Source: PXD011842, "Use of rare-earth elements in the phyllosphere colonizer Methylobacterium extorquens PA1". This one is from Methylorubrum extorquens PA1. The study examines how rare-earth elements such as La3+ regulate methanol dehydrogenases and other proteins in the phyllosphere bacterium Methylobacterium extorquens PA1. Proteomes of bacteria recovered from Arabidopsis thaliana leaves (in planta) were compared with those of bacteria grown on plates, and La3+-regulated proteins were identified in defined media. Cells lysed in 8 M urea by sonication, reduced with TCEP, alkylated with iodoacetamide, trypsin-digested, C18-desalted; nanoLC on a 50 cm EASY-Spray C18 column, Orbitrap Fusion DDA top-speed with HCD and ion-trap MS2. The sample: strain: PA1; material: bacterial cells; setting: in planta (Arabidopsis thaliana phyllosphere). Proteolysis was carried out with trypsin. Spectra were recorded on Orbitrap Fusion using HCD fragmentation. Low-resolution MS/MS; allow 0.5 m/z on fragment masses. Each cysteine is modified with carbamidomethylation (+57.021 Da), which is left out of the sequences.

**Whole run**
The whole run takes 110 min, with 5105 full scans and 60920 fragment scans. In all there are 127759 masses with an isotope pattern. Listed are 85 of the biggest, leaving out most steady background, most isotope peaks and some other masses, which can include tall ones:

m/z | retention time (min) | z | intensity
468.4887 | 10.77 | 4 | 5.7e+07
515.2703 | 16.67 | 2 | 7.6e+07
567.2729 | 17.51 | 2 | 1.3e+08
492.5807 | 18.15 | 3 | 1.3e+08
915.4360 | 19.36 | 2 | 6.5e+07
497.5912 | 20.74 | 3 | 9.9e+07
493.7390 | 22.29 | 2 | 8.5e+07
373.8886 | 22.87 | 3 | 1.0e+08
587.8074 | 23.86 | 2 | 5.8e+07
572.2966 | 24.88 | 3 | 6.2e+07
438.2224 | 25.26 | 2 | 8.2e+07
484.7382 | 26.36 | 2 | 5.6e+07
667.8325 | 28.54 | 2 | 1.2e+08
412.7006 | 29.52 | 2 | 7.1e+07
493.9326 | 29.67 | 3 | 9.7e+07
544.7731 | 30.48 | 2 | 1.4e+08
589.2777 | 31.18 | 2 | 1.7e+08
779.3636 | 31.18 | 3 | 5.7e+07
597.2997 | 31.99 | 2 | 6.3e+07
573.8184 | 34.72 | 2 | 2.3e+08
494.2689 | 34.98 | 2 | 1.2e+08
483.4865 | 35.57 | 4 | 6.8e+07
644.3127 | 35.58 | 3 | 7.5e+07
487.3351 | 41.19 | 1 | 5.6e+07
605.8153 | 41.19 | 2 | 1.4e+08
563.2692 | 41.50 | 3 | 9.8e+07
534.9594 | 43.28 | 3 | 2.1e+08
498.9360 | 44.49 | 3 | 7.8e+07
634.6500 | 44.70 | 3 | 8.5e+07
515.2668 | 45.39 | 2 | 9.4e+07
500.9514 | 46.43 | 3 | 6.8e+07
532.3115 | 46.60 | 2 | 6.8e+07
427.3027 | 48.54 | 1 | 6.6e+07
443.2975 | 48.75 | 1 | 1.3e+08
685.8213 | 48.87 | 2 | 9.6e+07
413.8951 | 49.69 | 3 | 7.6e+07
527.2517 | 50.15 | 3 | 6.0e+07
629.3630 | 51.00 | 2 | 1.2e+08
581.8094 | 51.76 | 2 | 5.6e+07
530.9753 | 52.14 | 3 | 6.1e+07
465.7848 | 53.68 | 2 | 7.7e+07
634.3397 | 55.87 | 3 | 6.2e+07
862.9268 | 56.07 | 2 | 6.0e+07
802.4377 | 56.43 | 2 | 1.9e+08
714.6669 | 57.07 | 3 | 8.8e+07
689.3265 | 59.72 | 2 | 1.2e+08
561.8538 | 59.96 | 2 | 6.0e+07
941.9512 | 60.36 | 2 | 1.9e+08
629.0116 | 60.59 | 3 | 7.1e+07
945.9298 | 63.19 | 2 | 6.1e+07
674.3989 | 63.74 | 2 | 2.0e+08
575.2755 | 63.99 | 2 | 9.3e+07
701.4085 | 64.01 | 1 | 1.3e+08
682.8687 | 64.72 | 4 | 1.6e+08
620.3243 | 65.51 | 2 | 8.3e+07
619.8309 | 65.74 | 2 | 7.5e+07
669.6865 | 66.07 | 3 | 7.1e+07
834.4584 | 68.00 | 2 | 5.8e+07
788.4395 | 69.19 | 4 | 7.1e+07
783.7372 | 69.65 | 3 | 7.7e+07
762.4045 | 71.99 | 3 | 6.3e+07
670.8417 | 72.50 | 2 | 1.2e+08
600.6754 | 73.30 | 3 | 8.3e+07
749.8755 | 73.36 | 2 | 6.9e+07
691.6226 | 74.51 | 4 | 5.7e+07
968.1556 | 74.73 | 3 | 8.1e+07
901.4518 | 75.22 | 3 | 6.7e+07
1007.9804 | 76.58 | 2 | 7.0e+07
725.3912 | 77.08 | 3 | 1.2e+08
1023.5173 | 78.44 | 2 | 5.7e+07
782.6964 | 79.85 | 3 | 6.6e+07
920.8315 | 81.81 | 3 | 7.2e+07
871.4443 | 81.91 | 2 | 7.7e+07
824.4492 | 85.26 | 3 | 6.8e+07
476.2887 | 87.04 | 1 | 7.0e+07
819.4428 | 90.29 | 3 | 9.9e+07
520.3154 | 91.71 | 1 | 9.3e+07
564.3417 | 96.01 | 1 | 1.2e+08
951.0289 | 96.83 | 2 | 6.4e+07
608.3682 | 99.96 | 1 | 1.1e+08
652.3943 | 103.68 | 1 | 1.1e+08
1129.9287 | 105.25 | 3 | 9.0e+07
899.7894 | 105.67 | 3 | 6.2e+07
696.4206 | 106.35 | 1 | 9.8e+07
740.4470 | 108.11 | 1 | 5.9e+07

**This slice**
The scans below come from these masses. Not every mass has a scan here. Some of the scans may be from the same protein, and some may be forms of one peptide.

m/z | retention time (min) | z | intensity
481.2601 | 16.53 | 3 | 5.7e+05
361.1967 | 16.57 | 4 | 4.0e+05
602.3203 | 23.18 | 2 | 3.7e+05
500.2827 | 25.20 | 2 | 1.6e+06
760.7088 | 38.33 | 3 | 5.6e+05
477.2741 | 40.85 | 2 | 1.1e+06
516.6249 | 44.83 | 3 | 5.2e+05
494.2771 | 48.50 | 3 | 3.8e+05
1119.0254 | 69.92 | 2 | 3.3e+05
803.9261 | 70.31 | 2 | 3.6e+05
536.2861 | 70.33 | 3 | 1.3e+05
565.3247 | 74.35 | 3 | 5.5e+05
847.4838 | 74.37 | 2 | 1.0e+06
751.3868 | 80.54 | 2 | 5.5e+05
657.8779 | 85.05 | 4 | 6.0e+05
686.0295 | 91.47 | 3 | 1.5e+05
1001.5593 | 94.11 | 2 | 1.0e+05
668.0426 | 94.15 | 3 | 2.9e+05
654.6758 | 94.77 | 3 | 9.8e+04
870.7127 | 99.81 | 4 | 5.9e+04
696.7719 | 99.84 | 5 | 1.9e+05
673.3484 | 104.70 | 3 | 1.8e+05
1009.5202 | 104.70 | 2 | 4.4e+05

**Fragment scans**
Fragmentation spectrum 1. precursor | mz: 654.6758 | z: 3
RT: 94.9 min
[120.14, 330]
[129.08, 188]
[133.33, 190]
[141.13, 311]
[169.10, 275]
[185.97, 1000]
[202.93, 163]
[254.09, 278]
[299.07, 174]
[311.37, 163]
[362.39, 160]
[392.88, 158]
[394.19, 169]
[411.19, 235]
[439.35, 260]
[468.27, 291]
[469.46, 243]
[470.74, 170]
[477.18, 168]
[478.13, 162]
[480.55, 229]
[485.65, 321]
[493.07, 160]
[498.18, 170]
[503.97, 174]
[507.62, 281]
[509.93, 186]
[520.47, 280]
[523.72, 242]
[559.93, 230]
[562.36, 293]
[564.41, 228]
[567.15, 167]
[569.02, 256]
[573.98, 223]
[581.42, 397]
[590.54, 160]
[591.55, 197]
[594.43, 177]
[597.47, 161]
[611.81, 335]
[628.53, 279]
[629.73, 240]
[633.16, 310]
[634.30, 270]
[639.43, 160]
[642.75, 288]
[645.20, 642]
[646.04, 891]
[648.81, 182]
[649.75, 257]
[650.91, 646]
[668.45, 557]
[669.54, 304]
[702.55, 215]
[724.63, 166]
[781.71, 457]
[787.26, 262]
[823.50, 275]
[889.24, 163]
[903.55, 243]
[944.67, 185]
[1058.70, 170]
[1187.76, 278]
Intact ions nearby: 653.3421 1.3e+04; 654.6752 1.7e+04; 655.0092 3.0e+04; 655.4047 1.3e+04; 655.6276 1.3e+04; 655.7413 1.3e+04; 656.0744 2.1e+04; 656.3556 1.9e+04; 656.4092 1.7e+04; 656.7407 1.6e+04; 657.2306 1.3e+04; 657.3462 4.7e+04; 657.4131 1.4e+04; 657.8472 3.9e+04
Candidate peptides:
  ANLDTFIENYLSLGHVR, 0.99
Protein: TetR family transcriptional regulator (BK022_16135, A0A1S1P5H9, Methylorubrum extorquens)
Peak annotations: y3+ = 411.19, y4+ = 468.27, y5+ = 581.42, y6+ = 668.45, y7+ = 781.71, y8+ = 944.67, y9+ = 1058.70, y10+ = 1187.76, y10++ = 594.43, y11++ = 650.91, y12++ = 724.63, y15++ = 889.24, b2+ = 185.97, b3+ = 299.07, b9++ = 509.93, b10++ = 591.55, y3-NH3+ = 394.19, y5-NH3+ = 564.41, b2-NH3+ = 169.10, b5-NH3+ = 498.18, p-H2O+++ = 648.81, imm(F) = 120.14, y6+ isotope = 669.54

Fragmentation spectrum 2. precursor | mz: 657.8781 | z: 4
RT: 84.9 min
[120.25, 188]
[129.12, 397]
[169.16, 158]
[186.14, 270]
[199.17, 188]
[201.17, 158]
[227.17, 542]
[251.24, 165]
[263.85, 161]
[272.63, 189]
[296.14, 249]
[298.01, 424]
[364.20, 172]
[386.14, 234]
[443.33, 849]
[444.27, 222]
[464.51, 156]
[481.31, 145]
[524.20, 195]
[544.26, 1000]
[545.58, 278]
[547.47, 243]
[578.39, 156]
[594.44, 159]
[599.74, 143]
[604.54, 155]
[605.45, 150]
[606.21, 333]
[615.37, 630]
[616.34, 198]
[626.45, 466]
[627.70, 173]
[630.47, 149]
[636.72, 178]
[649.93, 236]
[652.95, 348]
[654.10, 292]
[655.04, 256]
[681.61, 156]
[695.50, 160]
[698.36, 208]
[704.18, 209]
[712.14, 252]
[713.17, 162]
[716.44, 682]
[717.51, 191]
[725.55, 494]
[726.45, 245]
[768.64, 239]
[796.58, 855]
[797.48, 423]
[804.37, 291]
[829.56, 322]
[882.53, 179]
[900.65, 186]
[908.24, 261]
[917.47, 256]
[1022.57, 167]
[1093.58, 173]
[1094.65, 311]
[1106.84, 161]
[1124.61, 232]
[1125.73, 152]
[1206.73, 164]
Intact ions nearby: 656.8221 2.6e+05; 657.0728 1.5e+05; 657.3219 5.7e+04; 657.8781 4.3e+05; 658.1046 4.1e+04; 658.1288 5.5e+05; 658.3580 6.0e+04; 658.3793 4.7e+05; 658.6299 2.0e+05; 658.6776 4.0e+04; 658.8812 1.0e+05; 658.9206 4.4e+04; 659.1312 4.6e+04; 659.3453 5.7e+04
Candidate peptides:
  HLIDFVAPEALIGKPVVLTATGGGPR, 0.99
Protein: NADPH-dependent FMN reductase (Mchl_3713, B7KX07, Methylorubrum extorquens)
Peak annotations: y5+ = 443.33, y6+ = 544.26, y7+ = 615.37, y8+ = 716.44, y9+ = 829.56, y15++ = 712.14, y16++ = 768.64, y17++ = 804.37, y19++ = 917.47, b2+ = 251.24, b3+ = 364.20, b5+ = 626.45, b6+ = 725.55, b7+ = 796.58, b9+ = 1022.57, b10++ = 547.47, b11+ = 1206.73, b17++ = 900.65, y19-H2O++ = 908.24, b10+ or b21++ = 1093.58, imm(F) = 120.25, y5+ isotope = 444.27, y7+ isotope = 616.34, y8+ isotope = 717.51, b6+ isotope = 726.45, b7+ isotope = 797.48

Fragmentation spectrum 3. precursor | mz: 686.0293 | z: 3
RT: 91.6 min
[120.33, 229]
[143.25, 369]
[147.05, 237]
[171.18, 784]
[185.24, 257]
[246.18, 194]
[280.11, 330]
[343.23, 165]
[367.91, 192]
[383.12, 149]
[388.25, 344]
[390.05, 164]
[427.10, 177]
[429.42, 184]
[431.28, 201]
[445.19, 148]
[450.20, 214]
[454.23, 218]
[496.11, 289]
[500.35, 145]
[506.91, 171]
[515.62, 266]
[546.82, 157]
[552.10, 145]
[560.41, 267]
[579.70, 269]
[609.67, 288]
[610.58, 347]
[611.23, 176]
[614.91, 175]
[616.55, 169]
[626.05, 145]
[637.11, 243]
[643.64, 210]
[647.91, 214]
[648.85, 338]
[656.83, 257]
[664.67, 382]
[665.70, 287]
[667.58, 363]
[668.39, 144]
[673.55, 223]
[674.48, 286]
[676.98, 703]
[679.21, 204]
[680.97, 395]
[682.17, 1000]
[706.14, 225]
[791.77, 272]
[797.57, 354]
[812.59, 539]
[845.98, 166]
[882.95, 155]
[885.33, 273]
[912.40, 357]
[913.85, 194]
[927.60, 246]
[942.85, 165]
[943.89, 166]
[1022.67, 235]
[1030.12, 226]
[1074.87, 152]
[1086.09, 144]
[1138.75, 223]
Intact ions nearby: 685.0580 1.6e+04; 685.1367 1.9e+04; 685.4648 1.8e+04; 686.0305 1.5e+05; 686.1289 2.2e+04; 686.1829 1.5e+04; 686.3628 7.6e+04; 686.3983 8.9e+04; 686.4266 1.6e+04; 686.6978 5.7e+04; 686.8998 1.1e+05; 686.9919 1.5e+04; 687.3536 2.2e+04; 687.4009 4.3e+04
Candidate peptides:
  AVVFDIDGTLLDSVDLHAR, 0.99
Protein: HAD family hydrolase (KEC54_22460, A0AAX3WCC0, Methylorubrum extorquens)
Peak annotations: y2+ = 246.18, y3+ = 383.12, y4+ = 496.11, y5+ = 611.23, y7+ = 797.57, y8+ = 912.40, y10+ = 1138.75, y12++ = 648.85, y17++ = 943.89, b2+ = 171.18, a2+ = 143.25, imm(F) = 120.33

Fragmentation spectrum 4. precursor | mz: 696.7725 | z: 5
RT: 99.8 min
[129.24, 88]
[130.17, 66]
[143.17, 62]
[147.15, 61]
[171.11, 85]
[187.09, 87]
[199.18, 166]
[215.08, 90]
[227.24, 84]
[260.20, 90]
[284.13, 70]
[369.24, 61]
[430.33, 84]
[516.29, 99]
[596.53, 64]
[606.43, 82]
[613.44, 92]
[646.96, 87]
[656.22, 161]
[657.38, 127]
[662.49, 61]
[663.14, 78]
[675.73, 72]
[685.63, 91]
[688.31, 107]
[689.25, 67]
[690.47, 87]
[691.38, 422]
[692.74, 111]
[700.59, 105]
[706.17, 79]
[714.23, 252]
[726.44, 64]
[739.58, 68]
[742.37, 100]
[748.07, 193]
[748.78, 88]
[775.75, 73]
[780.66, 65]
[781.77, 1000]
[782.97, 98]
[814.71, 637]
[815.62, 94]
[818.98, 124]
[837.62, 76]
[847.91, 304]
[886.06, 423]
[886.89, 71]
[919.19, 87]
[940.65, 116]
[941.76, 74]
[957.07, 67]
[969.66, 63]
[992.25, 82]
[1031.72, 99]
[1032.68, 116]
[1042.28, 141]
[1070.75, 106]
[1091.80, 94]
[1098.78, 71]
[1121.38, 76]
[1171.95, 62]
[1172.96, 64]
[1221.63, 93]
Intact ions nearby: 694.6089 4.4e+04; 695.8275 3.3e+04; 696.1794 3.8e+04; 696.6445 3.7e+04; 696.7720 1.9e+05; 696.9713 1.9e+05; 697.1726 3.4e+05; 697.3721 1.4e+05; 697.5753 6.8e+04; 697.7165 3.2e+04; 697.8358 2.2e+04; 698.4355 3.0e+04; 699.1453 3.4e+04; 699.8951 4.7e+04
Candidate peptides:
  ILGITDLVDVVTTSDDADRSKPHPDIFEAVLK, 0.99
Protein: HAD family hydrolase (KEC54_22460, A0AAX3WCC0, Methylorubrum extorquens)
Peak annotations: y1+ = 147.15, y2+ = 260.20, y4+ = 430.33, y9+ = 1031.72, y9++ = 516.29, y14++ = 818.98, y17++ = 969.66, y17+++ = 646.96, y19++ = 1070.75, y19+++ = 714.23, y20++ = 1121.38, y20+++ = 748.07, y21++ = 1171.95, y21+++ = 781.77, y22+++ = 814.71, y23+++ = 847.91, y24+++ = 886.06, y25+++ = 919.19, b2+ = 227.24, b3+ = 284.13, b6+ = 613.44, b7+ = 726.44, b9+ = 940.65, y1-H2O+ = 129.24, y6-H2O+ = 688.31, a4+ = 369.24, a2+ or b4++ = 199.18, b9+ isotope = 941.76

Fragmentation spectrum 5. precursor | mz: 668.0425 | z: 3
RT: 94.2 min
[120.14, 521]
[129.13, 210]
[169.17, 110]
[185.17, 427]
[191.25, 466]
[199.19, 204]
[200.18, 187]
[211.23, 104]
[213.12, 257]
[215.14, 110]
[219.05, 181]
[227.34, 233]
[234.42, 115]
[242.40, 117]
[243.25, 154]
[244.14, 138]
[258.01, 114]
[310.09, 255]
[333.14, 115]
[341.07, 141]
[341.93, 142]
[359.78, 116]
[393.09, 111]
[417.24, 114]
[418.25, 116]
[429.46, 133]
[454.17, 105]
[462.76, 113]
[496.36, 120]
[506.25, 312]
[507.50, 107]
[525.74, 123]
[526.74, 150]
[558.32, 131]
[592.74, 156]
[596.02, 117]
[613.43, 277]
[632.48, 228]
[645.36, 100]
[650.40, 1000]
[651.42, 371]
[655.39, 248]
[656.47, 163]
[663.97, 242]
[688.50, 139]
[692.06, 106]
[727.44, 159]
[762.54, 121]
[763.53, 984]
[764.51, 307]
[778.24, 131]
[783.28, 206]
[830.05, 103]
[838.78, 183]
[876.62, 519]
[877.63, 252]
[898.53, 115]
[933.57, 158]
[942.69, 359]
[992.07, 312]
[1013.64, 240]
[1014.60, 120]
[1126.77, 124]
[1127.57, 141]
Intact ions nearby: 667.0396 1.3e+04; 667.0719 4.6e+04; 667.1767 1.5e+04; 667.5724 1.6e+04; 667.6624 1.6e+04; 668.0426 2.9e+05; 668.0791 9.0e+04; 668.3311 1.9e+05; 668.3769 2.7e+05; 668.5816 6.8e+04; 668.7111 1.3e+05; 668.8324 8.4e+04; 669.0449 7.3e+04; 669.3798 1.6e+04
Candidate peptides:
  IVEAIETADALIIGSPVYK, 0.99
Protein: NADPH-dependent FMN reductase (Mchl_3713, B7KX07, Methylorubrum extorquens)
Peak annotations: y2+ = 310.09, y4+ = 506.25, y6+ = 650.40, y7+ = 763.53, y8+ = 876.62, b2+ = 213.12, b6+ = 655.39, b9+ = 942.69, b10+ = 1013.64, b10++ = 507.50, b11+ = 1126.77, y1-H2O+ = 129.13, y6-H2O+ = 632.48, a2+ = 185.17, y6+ isotope = 651.42, y7+ isotope = 764.51, y8+ isotope = 877.63, b10+ isotope = 1014.60

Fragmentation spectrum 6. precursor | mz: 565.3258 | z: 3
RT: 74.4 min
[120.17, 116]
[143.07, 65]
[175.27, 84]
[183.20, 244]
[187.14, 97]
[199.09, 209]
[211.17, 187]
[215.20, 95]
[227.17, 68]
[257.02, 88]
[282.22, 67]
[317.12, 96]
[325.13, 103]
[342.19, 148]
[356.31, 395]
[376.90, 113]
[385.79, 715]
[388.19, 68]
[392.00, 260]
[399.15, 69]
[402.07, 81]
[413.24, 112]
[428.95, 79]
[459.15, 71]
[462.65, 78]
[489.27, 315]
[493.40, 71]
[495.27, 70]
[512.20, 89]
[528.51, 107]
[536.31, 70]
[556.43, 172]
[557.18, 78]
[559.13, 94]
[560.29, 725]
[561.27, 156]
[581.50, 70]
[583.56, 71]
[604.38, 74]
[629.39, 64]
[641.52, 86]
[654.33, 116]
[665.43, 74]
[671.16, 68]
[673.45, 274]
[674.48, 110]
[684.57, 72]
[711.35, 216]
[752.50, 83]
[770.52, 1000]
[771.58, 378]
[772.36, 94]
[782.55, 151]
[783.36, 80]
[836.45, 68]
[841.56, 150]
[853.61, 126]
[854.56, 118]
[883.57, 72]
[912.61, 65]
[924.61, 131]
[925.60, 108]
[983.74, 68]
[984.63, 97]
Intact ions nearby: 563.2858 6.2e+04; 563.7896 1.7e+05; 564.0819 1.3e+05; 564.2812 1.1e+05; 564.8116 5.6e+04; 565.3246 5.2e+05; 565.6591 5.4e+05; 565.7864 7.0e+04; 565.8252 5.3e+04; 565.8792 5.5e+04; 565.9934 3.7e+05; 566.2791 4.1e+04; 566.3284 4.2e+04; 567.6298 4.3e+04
Candidate peptides:
  LLDVAQAAAAPLATAAAR, 0.99
Protein: NADPH-dependent FMN reductase (Mchl_3713, B7KX07, Methylorubrum extorquens)
Peak annotations: y1+ = 175.27, y3+ = 317.12, y4+ = 388.19, y5+ = 489.27, y6+ = 560.29, y7+ = 673.45, y8+ = 770.52, y8++ = 385.79, y9+ = 841.56, y10+ = 912.61, y11+ = 983.74, b2+ = 227.17, b3+ = 342.19, b5+ = 512.20, b7+ = 711.35, b7++ = 356.31, b8+ = 782.55, b9+ = 853.61, b10+ = 924.61, b14++ = 654.33, y8-H2O+ = 752.50, b9-NH3+ = 836.45, a2+ = 199.09, y6+ isotope = 561.27, y7+ isotope = 674.48, y8+ isotope = 771.58, b8+ isotope = 783.36

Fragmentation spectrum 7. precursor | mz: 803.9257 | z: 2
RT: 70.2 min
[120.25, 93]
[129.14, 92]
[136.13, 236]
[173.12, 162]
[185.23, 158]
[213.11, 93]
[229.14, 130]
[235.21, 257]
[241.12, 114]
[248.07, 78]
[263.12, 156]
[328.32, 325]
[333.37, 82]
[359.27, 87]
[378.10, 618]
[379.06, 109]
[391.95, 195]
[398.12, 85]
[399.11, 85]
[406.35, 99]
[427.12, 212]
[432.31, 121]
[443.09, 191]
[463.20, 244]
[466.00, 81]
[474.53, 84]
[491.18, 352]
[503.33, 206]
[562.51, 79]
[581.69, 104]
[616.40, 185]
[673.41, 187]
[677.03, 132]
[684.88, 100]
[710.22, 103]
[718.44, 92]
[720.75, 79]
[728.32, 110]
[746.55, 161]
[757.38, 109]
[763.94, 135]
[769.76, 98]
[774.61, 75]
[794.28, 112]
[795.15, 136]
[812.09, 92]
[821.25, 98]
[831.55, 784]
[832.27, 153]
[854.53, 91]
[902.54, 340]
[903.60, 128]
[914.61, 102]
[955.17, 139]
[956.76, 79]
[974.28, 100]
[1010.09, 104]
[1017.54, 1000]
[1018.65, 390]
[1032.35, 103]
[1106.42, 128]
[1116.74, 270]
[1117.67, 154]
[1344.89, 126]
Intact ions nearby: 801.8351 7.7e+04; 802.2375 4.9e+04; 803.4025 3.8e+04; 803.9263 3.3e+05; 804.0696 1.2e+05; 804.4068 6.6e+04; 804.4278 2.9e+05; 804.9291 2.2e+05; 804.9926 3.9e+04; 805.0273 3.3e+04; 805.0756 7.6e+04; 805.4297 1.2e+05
Candidate peptides:
  VYDLVDAGTGIAVASR, 0.99
Protein: NADPH-dependent FMN reductase (Mchl_3713, B7KX07, Methylorubrum extorquens)
Peak annotations: y4+ = 432.31, y5+ = 503.33, y6+ = 616.40, y7+ = 673.41, y8+ = 774.61, y9+ = 831.55, y10+ = 902.54, y11+ = 1017.54, y12+ = 1116.74, b2+ = 263.12, b3+ = 378.10, b4+ = 491.18, a2+ = 235.21, a4+ = 463.20, a5+ = 562.51, p-H2O++ = 795.15, imm(Y) = 136.13, b3+ isotope = 379.06, y10+ isotope = 903.60, y11+ isotope = 1018.65, y12+ isotope = 1117.67

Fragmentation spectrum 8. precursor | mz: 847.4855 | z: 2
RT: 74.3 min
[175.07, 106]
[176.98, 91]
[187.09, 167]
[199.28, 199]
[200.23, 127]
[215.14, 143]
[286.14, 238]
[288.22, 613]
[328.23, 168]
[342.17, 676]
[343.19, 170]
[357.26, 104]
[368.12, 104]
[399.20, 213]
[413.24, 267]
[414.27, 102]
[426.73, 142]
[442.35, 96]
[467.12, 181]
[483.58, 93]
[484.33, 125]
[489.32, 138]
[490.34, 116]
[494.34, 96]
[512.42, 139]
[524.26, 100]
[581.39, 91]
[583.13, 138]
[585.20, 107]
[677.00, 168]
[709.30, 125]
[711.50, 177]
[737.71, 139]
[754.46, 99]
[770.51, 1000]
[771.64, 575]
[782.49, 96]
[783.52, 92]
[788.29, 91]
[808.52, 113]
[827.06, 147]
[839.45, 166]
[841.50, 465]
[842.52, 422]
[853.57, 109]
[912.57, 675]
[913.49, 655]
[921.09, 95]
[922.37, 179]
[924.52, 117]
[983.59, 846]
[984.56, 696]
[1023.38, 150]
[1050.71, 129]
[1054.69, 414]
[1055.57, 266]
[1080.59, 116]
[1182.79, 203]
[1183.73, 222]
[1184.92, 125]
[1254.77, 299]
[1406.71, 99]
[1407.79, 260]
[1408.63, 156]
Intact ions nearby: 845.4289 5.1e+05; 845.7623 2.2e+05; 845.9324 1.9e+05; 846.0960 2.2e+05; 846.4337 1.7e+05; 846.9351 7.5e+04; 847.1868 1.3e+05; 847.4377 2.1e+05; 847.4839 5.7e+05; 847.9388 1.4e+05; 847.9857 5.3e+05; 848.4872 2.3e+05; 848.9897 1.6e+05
Same neutral mass as scan 6, in a different charge state and at about the same time. Shared peaks include that scan's b9+, b10+, y1+, y5+, y8+, y9+, y10+ and y11+.
Candidate peptides:
  LLDVAQAAAAPLATAAAR, 0.99
Protein: NADPH-dependent FMN reductase (Mchl_3713, B7KX07, Methylorubrum extorquens)
Peak annotations: y1+ = 175.07, y5+ = 489.32, y8+ = 770.51, y9+ = 841.50, y10+ = 912.57, y11+ = 983.59, y12+ = 1054.69, y13+ = 1182.79, y15++ = 677.00, b3+ = 342.17, b5+ = 512.42, b7+ = 711.50, b8+ = 782.49, b9+ = 853.57, b10+ = 924.52, b5-H2O+ = 494.34, a2+ = 199.28, a4+ = 413.24, a5+ = 484.33, a8+ = 754.46, y8+ isotope = 771.64, y12+ isotope = 1055.57

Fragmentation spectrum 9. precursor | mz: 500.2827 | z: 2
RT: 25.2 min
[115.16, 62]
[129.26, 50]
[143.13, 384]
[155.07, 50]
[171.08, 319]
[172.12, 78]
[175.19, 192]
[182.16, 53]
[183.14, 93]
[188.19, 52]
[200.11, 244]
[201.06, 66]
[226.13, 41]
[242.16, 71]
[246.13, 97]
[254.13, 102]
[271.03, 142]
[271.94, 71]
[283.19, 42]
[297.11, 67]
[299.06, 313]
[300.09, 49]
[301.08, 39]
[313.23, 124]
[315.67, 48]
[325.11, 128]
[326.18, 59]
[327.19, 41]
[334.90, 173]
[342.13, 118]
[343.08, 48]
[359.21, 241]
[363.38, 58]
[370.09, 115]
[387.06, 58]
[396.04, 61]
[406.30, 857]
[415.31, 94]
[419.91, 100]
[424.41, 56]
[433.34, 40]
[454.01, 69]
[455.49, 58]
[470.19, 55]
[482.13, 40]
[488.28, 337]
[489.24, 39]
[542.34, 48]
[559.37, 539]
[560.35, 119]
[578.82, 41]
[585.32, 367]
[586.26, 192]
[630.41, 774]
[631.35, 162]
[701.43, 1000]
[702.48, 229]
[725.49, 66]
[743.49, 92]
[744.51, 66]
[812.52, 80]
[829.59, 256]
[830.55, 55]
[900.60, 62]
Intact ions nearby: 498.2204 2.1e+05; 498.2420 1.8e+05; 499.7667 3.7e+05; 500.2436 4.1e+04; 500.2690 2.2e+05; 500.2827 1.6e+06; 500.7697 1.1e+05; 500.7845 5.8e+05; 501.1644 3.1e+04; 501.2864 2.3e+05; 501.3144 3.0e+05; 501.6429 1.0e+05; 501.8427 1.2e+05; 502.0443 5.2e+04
Candidate peptides:
  VAQAAAELAR, 0.99
Protein: NADPH-dependent FMN reductase (Mchl_3713, B7KX07, Methylorubrum extorquens)
Peak annotations: y1+ = 175.19, y2+ = 246.13, y3+ = 359.21, y4+ = 488.28, y5+ = 559.37, y6+ = 630.41, y6++ = 315.67, y7+ = 701.43, y8+ = 829.59, y8++ = 415.31, y9+ = 900.60, b2+ = 171.08, b3+ = 299.06, b4+ = 370.09, y4-H2O+ = 470.19, y5-NH3+ = 542.34, y8-NH3+ = 812.52, a2+ = 143.13, y4+ isotope = 489.24, y5+ isotope = 560.35, y6+ isotope = 631.35, y7+ isotope = 702.48, y8+ isotope = 830.55

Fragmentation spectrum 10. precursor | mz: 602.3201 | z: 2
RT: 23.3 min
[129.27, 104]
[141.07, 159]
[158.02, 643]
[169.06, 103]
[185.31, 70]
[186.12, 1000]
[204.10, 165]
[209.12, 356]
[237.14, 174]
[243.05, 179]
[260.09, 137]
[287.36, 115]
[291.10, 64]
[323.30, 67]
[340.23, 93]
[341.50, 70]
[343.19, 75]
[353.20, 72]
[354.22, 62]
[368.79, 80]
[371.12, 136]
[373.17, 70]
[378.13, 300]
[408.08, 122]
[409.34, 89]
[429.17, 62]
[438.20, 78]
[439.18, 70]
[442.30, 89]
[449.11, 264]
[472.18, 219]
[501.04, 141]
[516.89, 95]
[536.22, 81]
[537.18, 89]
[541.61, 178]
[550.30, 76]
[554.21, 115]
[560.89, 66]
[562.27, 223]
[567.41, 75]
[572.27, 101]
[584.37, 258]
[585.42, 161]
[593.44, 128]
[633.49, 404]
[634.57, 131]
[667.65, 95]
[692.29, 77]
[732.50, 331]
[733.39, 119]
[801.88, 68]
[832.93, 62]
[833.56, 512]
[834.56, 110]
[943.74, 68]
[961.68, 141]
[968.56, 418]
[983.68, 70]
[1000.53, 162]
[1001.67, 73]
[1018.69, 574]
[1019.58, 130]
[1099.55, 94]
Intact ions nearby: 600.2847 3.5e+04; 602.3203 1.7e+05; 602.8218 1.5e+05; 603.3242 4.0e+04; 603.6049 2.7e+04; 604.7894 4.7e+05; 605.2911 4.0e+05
Candidate peptides:
  NAGQTVALASSGK, 0.99
Protein: HAD family hydrolase (KEC54_22460, A0AAX3WCC0, Methylorubrum extorquens)
Peak annotations: y2+ = 204.10, y3+ = 291.10, y4+ = 378.13, y5+ = 449.11, y6+ = 562.27, y7+ = 633.49, y8+ = 732.50, y9+ = 833.56, y10+ = 961.68, y11+ = 1018.69, b2+ = 186.12, b3+ = 243.05, b4+ = 371.12, b5+ = 472.18, b11+ = 1000.53, b2-NH3+ = 169.06, b4-H2O+ = 353.20, b6-NH3+ = 554.21, a2+ = 158.02, a4+ = 343.19, p-H2O++ = 593.44, y7+ isotope = 634.57, y8+ isotope = 733.39, y9+ isotope = 834.56, y11+ isotope = 1019.58

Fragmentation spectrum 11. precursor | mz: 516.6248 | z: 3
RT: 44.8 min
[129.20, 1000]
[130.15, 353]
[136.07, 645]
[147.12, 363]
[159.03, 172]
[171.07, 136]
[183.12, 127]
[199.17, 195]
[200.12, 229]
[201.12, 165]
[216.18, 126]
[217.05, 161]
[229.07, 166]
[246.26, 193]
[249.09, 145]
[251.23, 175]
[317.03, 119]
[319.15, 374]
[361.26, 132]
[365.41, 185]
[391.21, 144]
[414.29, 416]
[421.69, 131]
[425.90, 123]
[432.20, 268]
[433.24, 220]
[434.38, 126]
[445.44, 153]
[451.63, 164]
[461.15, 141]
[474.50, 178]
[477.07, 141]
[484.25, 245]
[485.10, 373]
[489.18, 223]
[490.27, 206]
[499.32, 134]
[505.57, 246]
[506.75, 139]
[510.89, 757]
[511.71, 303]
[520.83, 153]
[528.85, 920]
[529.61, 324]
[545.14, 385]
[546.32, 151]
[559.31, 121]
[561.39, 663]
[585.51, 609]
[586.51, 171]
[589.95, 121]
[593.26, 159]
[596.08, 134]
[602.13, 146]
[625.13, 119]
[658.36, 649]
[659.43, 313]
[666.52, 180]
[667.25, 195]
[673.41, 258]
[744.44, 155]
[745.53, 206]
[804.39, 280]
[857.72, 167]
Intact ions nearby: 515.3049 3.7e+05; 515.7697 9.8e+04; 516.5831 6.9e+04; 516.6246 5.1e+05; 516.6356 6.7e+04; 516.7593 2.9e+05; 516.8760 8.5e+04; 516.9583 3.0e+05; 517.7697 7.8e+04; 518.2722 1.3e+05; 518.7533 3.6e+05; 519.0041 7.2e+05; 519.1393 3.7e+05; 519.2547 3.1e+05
Candidate peptides:
  QSYLAQAKPFPAVK, 0.99
Protein: a variant or close relative of HAD family hydrolase (KEC54_22460, A0AAX3WCC0, Methylorubrum extorquens)
Peak annotations: y1+ = 147.12, y2+ = 246.26, y3+ = 317.03, y4+ = 414.29, y5+ = 561.39, y6+ = 658.36, y8+ = 857.72, y10++ = 528.85, y11++ = 585.51, y12++ = 667.25, b2+ = 216.18, y1-H2O+ = 129.20, b6-H2O+ = 673.41, p-H2O+++ = 510.89, imm(Y) = 136.07, y6+ isotope = 659.43

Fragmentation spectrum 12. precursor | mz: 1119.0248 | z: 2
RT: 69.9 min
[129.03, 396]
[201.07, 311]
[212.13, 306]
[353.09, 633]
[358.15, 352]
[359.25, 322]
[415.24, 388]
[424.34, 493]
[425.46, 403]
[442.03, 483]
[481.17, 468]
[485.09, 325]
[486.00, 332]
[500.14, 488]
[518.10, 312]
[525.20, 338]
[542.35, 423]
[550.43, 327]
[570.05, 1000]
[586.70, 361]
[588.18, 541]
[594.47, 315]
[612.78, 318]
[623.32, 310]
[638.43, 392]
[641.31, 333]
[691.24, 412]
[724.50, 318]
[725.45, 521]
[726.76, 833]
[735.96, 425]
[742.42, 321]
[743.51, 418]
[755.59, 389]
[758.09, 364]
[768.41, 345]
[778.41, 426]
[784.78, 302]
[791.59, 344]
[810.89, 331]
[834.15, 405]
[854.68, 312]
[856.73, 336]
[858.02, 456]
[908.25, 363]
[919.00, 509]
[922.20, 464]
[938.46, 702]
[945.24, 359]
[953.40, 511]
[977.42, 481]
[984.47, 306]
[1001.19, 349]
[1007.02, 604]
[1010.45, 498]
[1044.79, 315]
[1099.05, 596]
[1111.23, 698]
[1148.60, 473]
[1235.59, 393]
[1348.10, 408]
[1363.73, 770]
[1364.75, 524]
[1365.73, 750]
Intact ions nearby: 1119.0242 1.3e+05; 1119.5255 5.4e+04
Candidate peptides: none found

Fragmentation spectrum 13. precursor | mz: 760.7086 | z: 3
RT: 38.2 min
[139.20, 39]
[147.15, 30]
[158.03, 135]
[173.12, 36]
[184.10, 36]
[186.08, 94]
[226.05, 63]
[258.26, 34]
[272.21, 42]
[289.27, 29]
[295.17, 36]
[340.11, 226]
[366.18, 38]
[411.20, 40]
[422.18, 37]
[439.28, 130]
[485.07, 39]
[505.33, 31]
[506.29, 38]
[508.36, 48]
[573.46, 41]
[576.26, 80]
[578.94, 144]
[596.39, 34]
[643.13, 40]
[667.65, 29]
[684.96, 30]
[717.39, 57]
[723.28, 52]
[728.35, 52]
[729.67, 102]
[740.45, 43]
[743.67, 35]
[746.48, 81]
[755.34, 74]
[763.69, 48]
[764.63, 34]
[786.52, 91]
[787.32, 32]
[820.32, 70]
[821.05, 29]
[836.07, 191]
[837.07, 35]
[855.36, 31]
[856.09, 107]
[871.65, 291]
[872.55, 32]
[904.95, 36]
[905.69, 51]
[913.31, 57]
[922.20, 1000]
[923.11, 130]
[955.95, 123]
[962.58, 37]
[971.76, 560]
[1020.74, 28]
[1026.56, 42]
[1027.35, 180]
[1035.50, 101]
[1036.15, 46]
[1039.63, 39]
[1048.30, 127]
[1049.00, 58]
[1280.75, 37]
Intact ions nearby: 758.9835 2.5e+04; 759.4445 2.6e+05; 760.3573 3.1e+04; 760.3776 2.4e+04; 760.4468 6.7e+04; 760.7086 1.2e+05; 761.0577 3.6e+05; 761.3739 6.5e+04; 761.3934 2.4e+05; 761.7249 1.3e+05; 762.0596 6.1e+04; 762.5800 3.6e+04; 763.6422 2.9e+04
Candidate peptides:
  NAGQTVALASSGKADEVENYQK, 0.90
Protein: HAD family hydrolase (KEC54_22460, A0AAX3WCC0, Methylorubrum extorquens)
Peak annotations: y1+ = 147.15, y11+ = 1280.75, y16++ = 855.36, y17++ = 904.95, y18++ = 955.95, y20++ = 1048.30, b2+ = 186.08, b8+ = 755.34, b19++ = 922.20, b3-NH3+ = 226.05, a2+ = 158.03

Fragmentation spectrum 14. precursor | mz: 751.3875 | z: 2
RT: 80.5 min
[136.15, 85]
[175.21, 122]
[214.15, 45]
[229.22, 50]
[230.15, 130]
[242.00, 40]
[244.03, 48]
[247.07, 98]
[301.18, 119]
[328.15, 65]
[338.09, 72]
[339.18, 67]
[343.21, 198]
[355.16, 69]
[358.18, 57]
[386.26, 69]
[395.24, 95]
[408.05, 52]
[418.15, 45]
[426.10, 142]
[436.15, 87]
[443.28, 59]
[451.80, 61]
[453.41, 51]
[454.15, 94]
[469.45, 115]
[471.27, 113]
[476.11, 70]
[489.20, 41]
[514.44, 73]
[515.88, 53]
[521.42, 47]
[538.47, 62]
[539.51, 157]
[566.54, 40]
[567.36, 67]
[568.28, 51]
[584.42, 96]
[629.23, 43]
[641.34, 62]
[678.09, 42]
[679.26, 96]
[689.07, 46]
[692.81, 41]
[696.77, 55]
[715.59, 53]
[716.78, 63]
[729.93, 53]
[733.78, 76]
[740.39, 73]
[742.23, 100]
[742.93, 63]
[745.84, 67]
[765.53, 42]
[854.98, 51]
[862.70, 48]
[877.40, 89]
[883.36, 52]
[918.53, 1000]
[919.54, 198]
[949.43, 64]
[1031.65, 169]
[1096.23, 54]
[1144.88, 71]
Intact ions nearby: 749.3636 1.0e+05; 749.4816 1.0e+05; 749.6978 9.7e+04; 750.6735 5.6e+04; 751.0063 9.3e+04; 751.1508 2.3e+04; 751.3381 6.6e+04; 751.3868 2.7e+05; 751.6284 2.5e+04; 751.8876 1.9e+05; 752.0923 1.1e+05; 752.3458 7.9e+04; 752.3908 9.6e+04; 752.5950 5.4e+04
Candidate peptides:
  GGDQLLPVFVDADR, 0.90
Protein: HAD family hydrolase (KEC54_22460, A0AAX3WCC0, Methylorubrum extorquens)
Peak annotations: y1+ = 175.21, y8+ = 918.53, y9+ = 1031.65, b3+ = 230.15, b4+ = 358.18, b5+ = 471.27, b6+ = 584.42, y3-H2O+ = 343.21, b5-H2O+ = 453.41, b5-NH3+ = 454.15, b6-NH3+ = 567.36, a5+ = 443.28, p-H2O++ = 742.23, y8+ isotope = 919.54

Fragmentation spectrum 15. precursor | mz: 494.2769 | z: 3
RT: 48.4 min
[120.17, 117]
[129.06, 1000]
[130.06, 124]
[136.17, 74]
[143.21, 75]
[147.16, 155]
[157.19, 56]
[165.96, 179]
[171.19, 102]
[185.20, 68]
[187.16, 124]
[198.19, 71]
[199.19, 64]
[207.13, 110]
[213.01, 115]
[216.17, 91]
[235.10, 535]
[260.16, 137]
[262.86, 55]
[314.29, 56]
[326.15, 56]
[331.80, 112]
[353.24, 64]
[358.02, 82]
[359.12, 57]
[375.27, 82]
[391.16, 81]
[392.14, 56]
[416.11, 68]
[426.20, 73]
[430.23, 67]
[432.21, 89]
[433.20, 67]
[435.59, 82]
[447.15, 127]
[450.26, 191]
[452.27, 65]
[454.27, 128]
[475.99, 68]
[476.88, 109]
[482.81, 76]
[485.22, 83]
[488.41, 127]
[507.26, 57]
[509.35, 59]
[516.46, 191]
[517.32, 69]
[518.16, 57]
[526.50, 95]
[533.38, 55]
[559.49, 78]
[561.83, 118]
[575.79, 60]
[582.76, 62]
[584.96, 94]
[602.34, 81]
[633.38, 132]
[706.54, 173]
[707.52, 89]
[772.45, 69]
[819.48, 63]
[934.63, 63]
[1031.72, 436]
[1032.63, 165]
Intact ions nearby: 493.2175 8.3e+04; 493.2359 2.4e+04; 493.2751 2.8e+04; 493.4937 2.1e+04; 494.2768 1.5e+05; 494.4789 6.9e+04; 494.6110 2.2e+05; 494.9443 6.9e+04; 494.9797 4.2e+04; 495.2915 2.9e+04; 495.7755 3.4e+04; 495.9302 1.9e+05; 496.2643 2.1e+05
Compared with scan 4, the neutral mass is about 1999.02 Da lighter. Recurring here: that scan's y1+, y2+, y4+, y9+ and y9++.
Candidate peptides:
  SKPHPDIFEAVLK, 0.99
Protein: HAD family hydrolase (KEC54_22460, A0AAX3WCC0, Methylorubrum extorquens)
Peak annotations: y1+ = 147.16, y2+ = 260.16, y4+ = 430.23, y5+ = 559.49, y6+ = 706.54, y7+ = 819.48, y8+ = 934.63, y9+ = 1031.72, y9++ = 516.46, y10++ = 584.96, y11++ = 633.38, b2+ = 216.17, b3++ = 157.19, b4+ = 450.26, b6++ = 331.80, b9++ = 526.50, b10++ = 561.83, b10+++ = 375.27, y1-H2O+ = 129.06, b2-H2O+ = 198.19, b4-H2O+ = 432.21, b11-H2O++ = 602.34, p-H2O+++ = 488.41, imm(F) = 120.17, y6+ isotope = 707.52, y9+ isotope = 1032.63

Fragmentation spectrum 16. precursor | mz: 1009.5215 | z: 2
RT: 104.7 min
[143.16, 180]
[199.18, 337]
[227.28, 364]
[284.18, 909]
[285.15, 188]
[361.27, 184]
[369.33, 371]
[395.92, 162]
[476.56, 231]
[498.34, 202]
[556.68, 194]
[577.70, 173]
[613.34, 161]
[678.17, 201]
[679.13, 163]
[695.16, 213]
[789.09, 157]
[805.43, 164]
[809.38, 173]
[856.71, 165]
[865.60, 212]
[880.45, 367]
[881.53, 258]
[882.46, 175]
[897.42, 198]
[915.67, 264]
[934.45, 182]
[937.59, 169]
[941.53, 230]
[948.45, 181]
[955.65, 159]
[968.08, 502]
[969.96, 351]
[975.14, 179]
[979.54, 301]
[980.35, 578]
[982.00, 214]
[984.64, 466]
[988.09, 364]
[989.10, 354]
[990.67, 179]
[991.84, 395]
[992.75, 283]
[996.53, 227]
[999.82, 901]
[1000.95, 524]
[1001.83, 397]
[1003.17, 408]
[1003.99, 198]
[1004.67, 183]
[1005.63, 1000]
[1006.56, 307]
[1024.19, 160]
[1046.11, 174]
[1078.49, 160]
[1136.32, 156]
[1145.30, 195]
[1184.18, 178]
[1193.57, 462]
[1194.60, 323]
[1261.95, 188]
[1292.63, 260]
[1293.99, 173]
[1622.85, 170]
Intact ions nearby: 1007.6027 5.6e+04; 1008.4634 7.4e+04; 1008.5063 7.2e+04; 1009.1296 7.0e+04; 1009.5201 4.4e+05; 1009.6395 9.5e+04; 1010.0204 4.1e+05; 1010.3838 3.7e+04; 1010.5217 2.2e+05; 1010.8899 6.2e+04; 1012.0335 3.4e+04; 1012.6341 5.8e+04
Against scan 4, the neutral mass is about 1461.80 Da lighter. The peaks in common include that scan's b2+, b3+ and b6+.
Candidate peptides:
  ILGITDLVDVVTTSDDADR, 0.99
Protein: HAD family hydrolase (KEC54_22460, A0AAX3WCC0, Methylorubrum extorquens)
Peak annotations: y3+ = 361.27, y8+ = 880.45, y9+ = 979.54, y10+ = 1078.49, y11+ = 1193.57, y12+ = 1292.63, b2+ = 227.28, b3+ = 284.18, b5+ = 498.34, b6+ = 613.34, a2+ = 199.18, a4+ = 369.33, y8+ isotope = 881.53, y11+ isotope = 1194.60

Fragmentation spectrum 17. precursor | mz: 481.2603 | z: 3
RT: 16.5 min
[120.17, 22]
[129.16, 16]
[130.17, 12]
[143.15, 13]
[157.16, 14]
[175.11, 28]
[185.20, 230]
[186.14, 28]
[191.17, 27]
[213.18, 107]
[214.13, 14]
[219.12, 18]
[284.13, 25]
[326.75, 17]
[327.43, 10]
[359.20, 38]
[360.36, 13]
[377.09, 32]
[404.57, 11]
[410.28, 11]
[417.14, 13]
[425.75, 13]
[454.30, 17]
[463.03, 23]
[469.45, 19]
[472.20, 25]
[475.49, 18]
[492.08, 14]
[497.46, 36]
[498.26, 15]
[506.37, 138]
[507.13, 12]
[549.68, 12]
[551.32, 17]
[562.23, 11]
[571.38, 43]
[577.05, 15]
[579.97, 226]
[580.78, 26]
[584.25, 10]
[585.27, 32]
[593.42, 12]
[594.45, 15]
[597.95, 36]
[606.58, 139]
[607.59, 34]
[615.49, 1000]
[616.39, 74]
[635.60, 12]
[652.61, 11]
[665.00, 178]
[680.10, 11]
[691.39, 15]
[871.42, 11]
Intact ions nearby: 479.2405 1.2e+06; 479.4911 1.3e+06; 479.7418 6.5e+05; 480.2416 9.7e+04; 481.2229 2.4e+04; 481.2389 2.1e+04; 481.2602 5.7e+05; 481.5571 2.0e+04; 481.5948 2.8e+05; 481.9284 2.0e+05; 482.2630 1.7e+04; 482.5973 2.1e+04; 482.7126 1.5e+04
Candidate peptides:
  IVAFSGNTHRPSR, 0.99
Protein: NADPH-dependent FMN reductase (Mchl_3713, B7KX07, Methylorubrum extorquens)
Peak annotations: y1+ = 175.11, y3+ = 359.20, y6++ = 377.09, y8++ = 463.03, y9++ = 506.37, y10++ = 579.97, y11++ = 615.49, y12++ = 665.00, b2+ = 213.18, b3+ = 284.13, y11-H2O++ = 606.58, a2+ = 185.20, imm(F) = 120.17, y3+ isotope = 360.36

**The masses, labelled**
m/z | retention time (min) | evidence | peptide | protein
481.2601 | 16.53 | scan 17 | IVAFSGNTHRPSR | NADPH-dependent FMN reductase (B7KX07)
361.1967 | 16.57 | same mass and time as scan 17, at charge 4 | IVAFSGNTHRPSR | NADPH-dependent FMN reductase (B7KX07)
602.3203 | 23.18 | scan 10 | NAGQTVALASSGK | HAD family hydrolase (A0AAX3WCC0)
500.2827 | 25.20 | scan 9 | VAQAAAELAR | NADPH-dependent FMN reductase (B7KX07)
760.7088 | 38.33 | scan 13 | NAGQTVALASSGKADEVENYQK | HAD family hydrolase (A0AAX3WCC0)
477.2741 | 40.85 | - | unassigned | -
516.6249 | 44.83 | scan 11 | QSYLAQAKPFPAVK | a variant or close relative of HAD family hydrolase (A0AAX3WCC0)
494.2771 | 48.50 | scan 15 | SKPHPDIFEAVLK | HAD family hydrolase (A0AAX3WCC0)
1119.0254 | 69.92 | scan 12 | unassigned | -
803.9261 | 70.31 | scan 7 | VYDLVDAGTGIAVASR | NADPH-dependent FMN reductase (B7KX07)
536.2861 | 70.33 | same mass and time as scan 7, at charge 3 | VYDLVDAGTGIAVASR | NADPH-dependent FMN reductase (B7KX07)
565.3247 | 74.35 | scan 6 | LLDVAQAAAAPLATAAAR | NADPH-dependent FMN reductase (B7KX07)
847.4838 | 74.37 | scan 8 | LLDVAQAAAAPLATAAAR | NADPH-dependent FMN reductase (B7KX07)
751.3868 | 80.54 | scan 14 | GGDQLLPVFVDADR | HAD family hydrolase (A0AAX3WCC0)
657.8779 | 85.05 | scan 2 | HLIDFVAPEALIGKPVVLTATGGGPR | NADPH-dependent FMN reductase (B7KX07)
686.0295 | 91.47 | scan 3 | AVVFDIDGTLLDSVDLHAR | HAD family hydrolase (A0AAX3WCC0)
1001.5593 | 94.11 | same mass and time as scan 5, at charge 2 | IVEAIETADALIIGSPVYK | NADPH-dependent FMN reductase (B7KX07)
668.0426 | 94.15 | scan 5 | IVEAIETADALIIGSPVYK | NADPH-dependent FMN reductase (B7KX07)
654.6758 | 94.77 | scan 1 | ANLDTFIENYLSLGHVR | TetR family transcriptional regulator (A0A1S1P5H9)
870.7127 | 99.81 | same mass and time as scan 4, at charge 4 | ILGITDLVDVVTTSDDADRSKPHPDIFEAVLK | HAD family hydrolase (A0AAX3WCC0)
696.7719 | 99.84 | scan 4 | ILGITDLVDVVTTSDDADRSKPHPDIFEAVLK | HAD family hydrolase (A0AAX3WCC0)
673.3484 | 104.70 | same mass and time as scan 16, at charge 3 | ILGITDLVDVVTTSDDADR | HAD family hydrolase (A0AAX3WCC0)
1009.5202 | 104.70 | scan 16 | ILGITDLVDVVTTSDDADR | HAD family hydrolase (A0AAX3WCC0)

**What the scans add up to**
- Scans 2, 5, 6, 7, 8, 9 and 17: 6 peptides of NADPH-dependent FMN reductase (Mchl_3713, B7KX07, Methylorubrum extorquens). These scans cover residues 5-17, 39-54, 64-82, 91-116 and 162-189 of its 189 residues.
- Scans 3, 4, 10, 11, 13, 14, 15 and 16: 8 peptides of HAD family hydrolase (KEC54_22460, A0AAX3WCC0, Methylorubrum extorquens) or of its close relatives.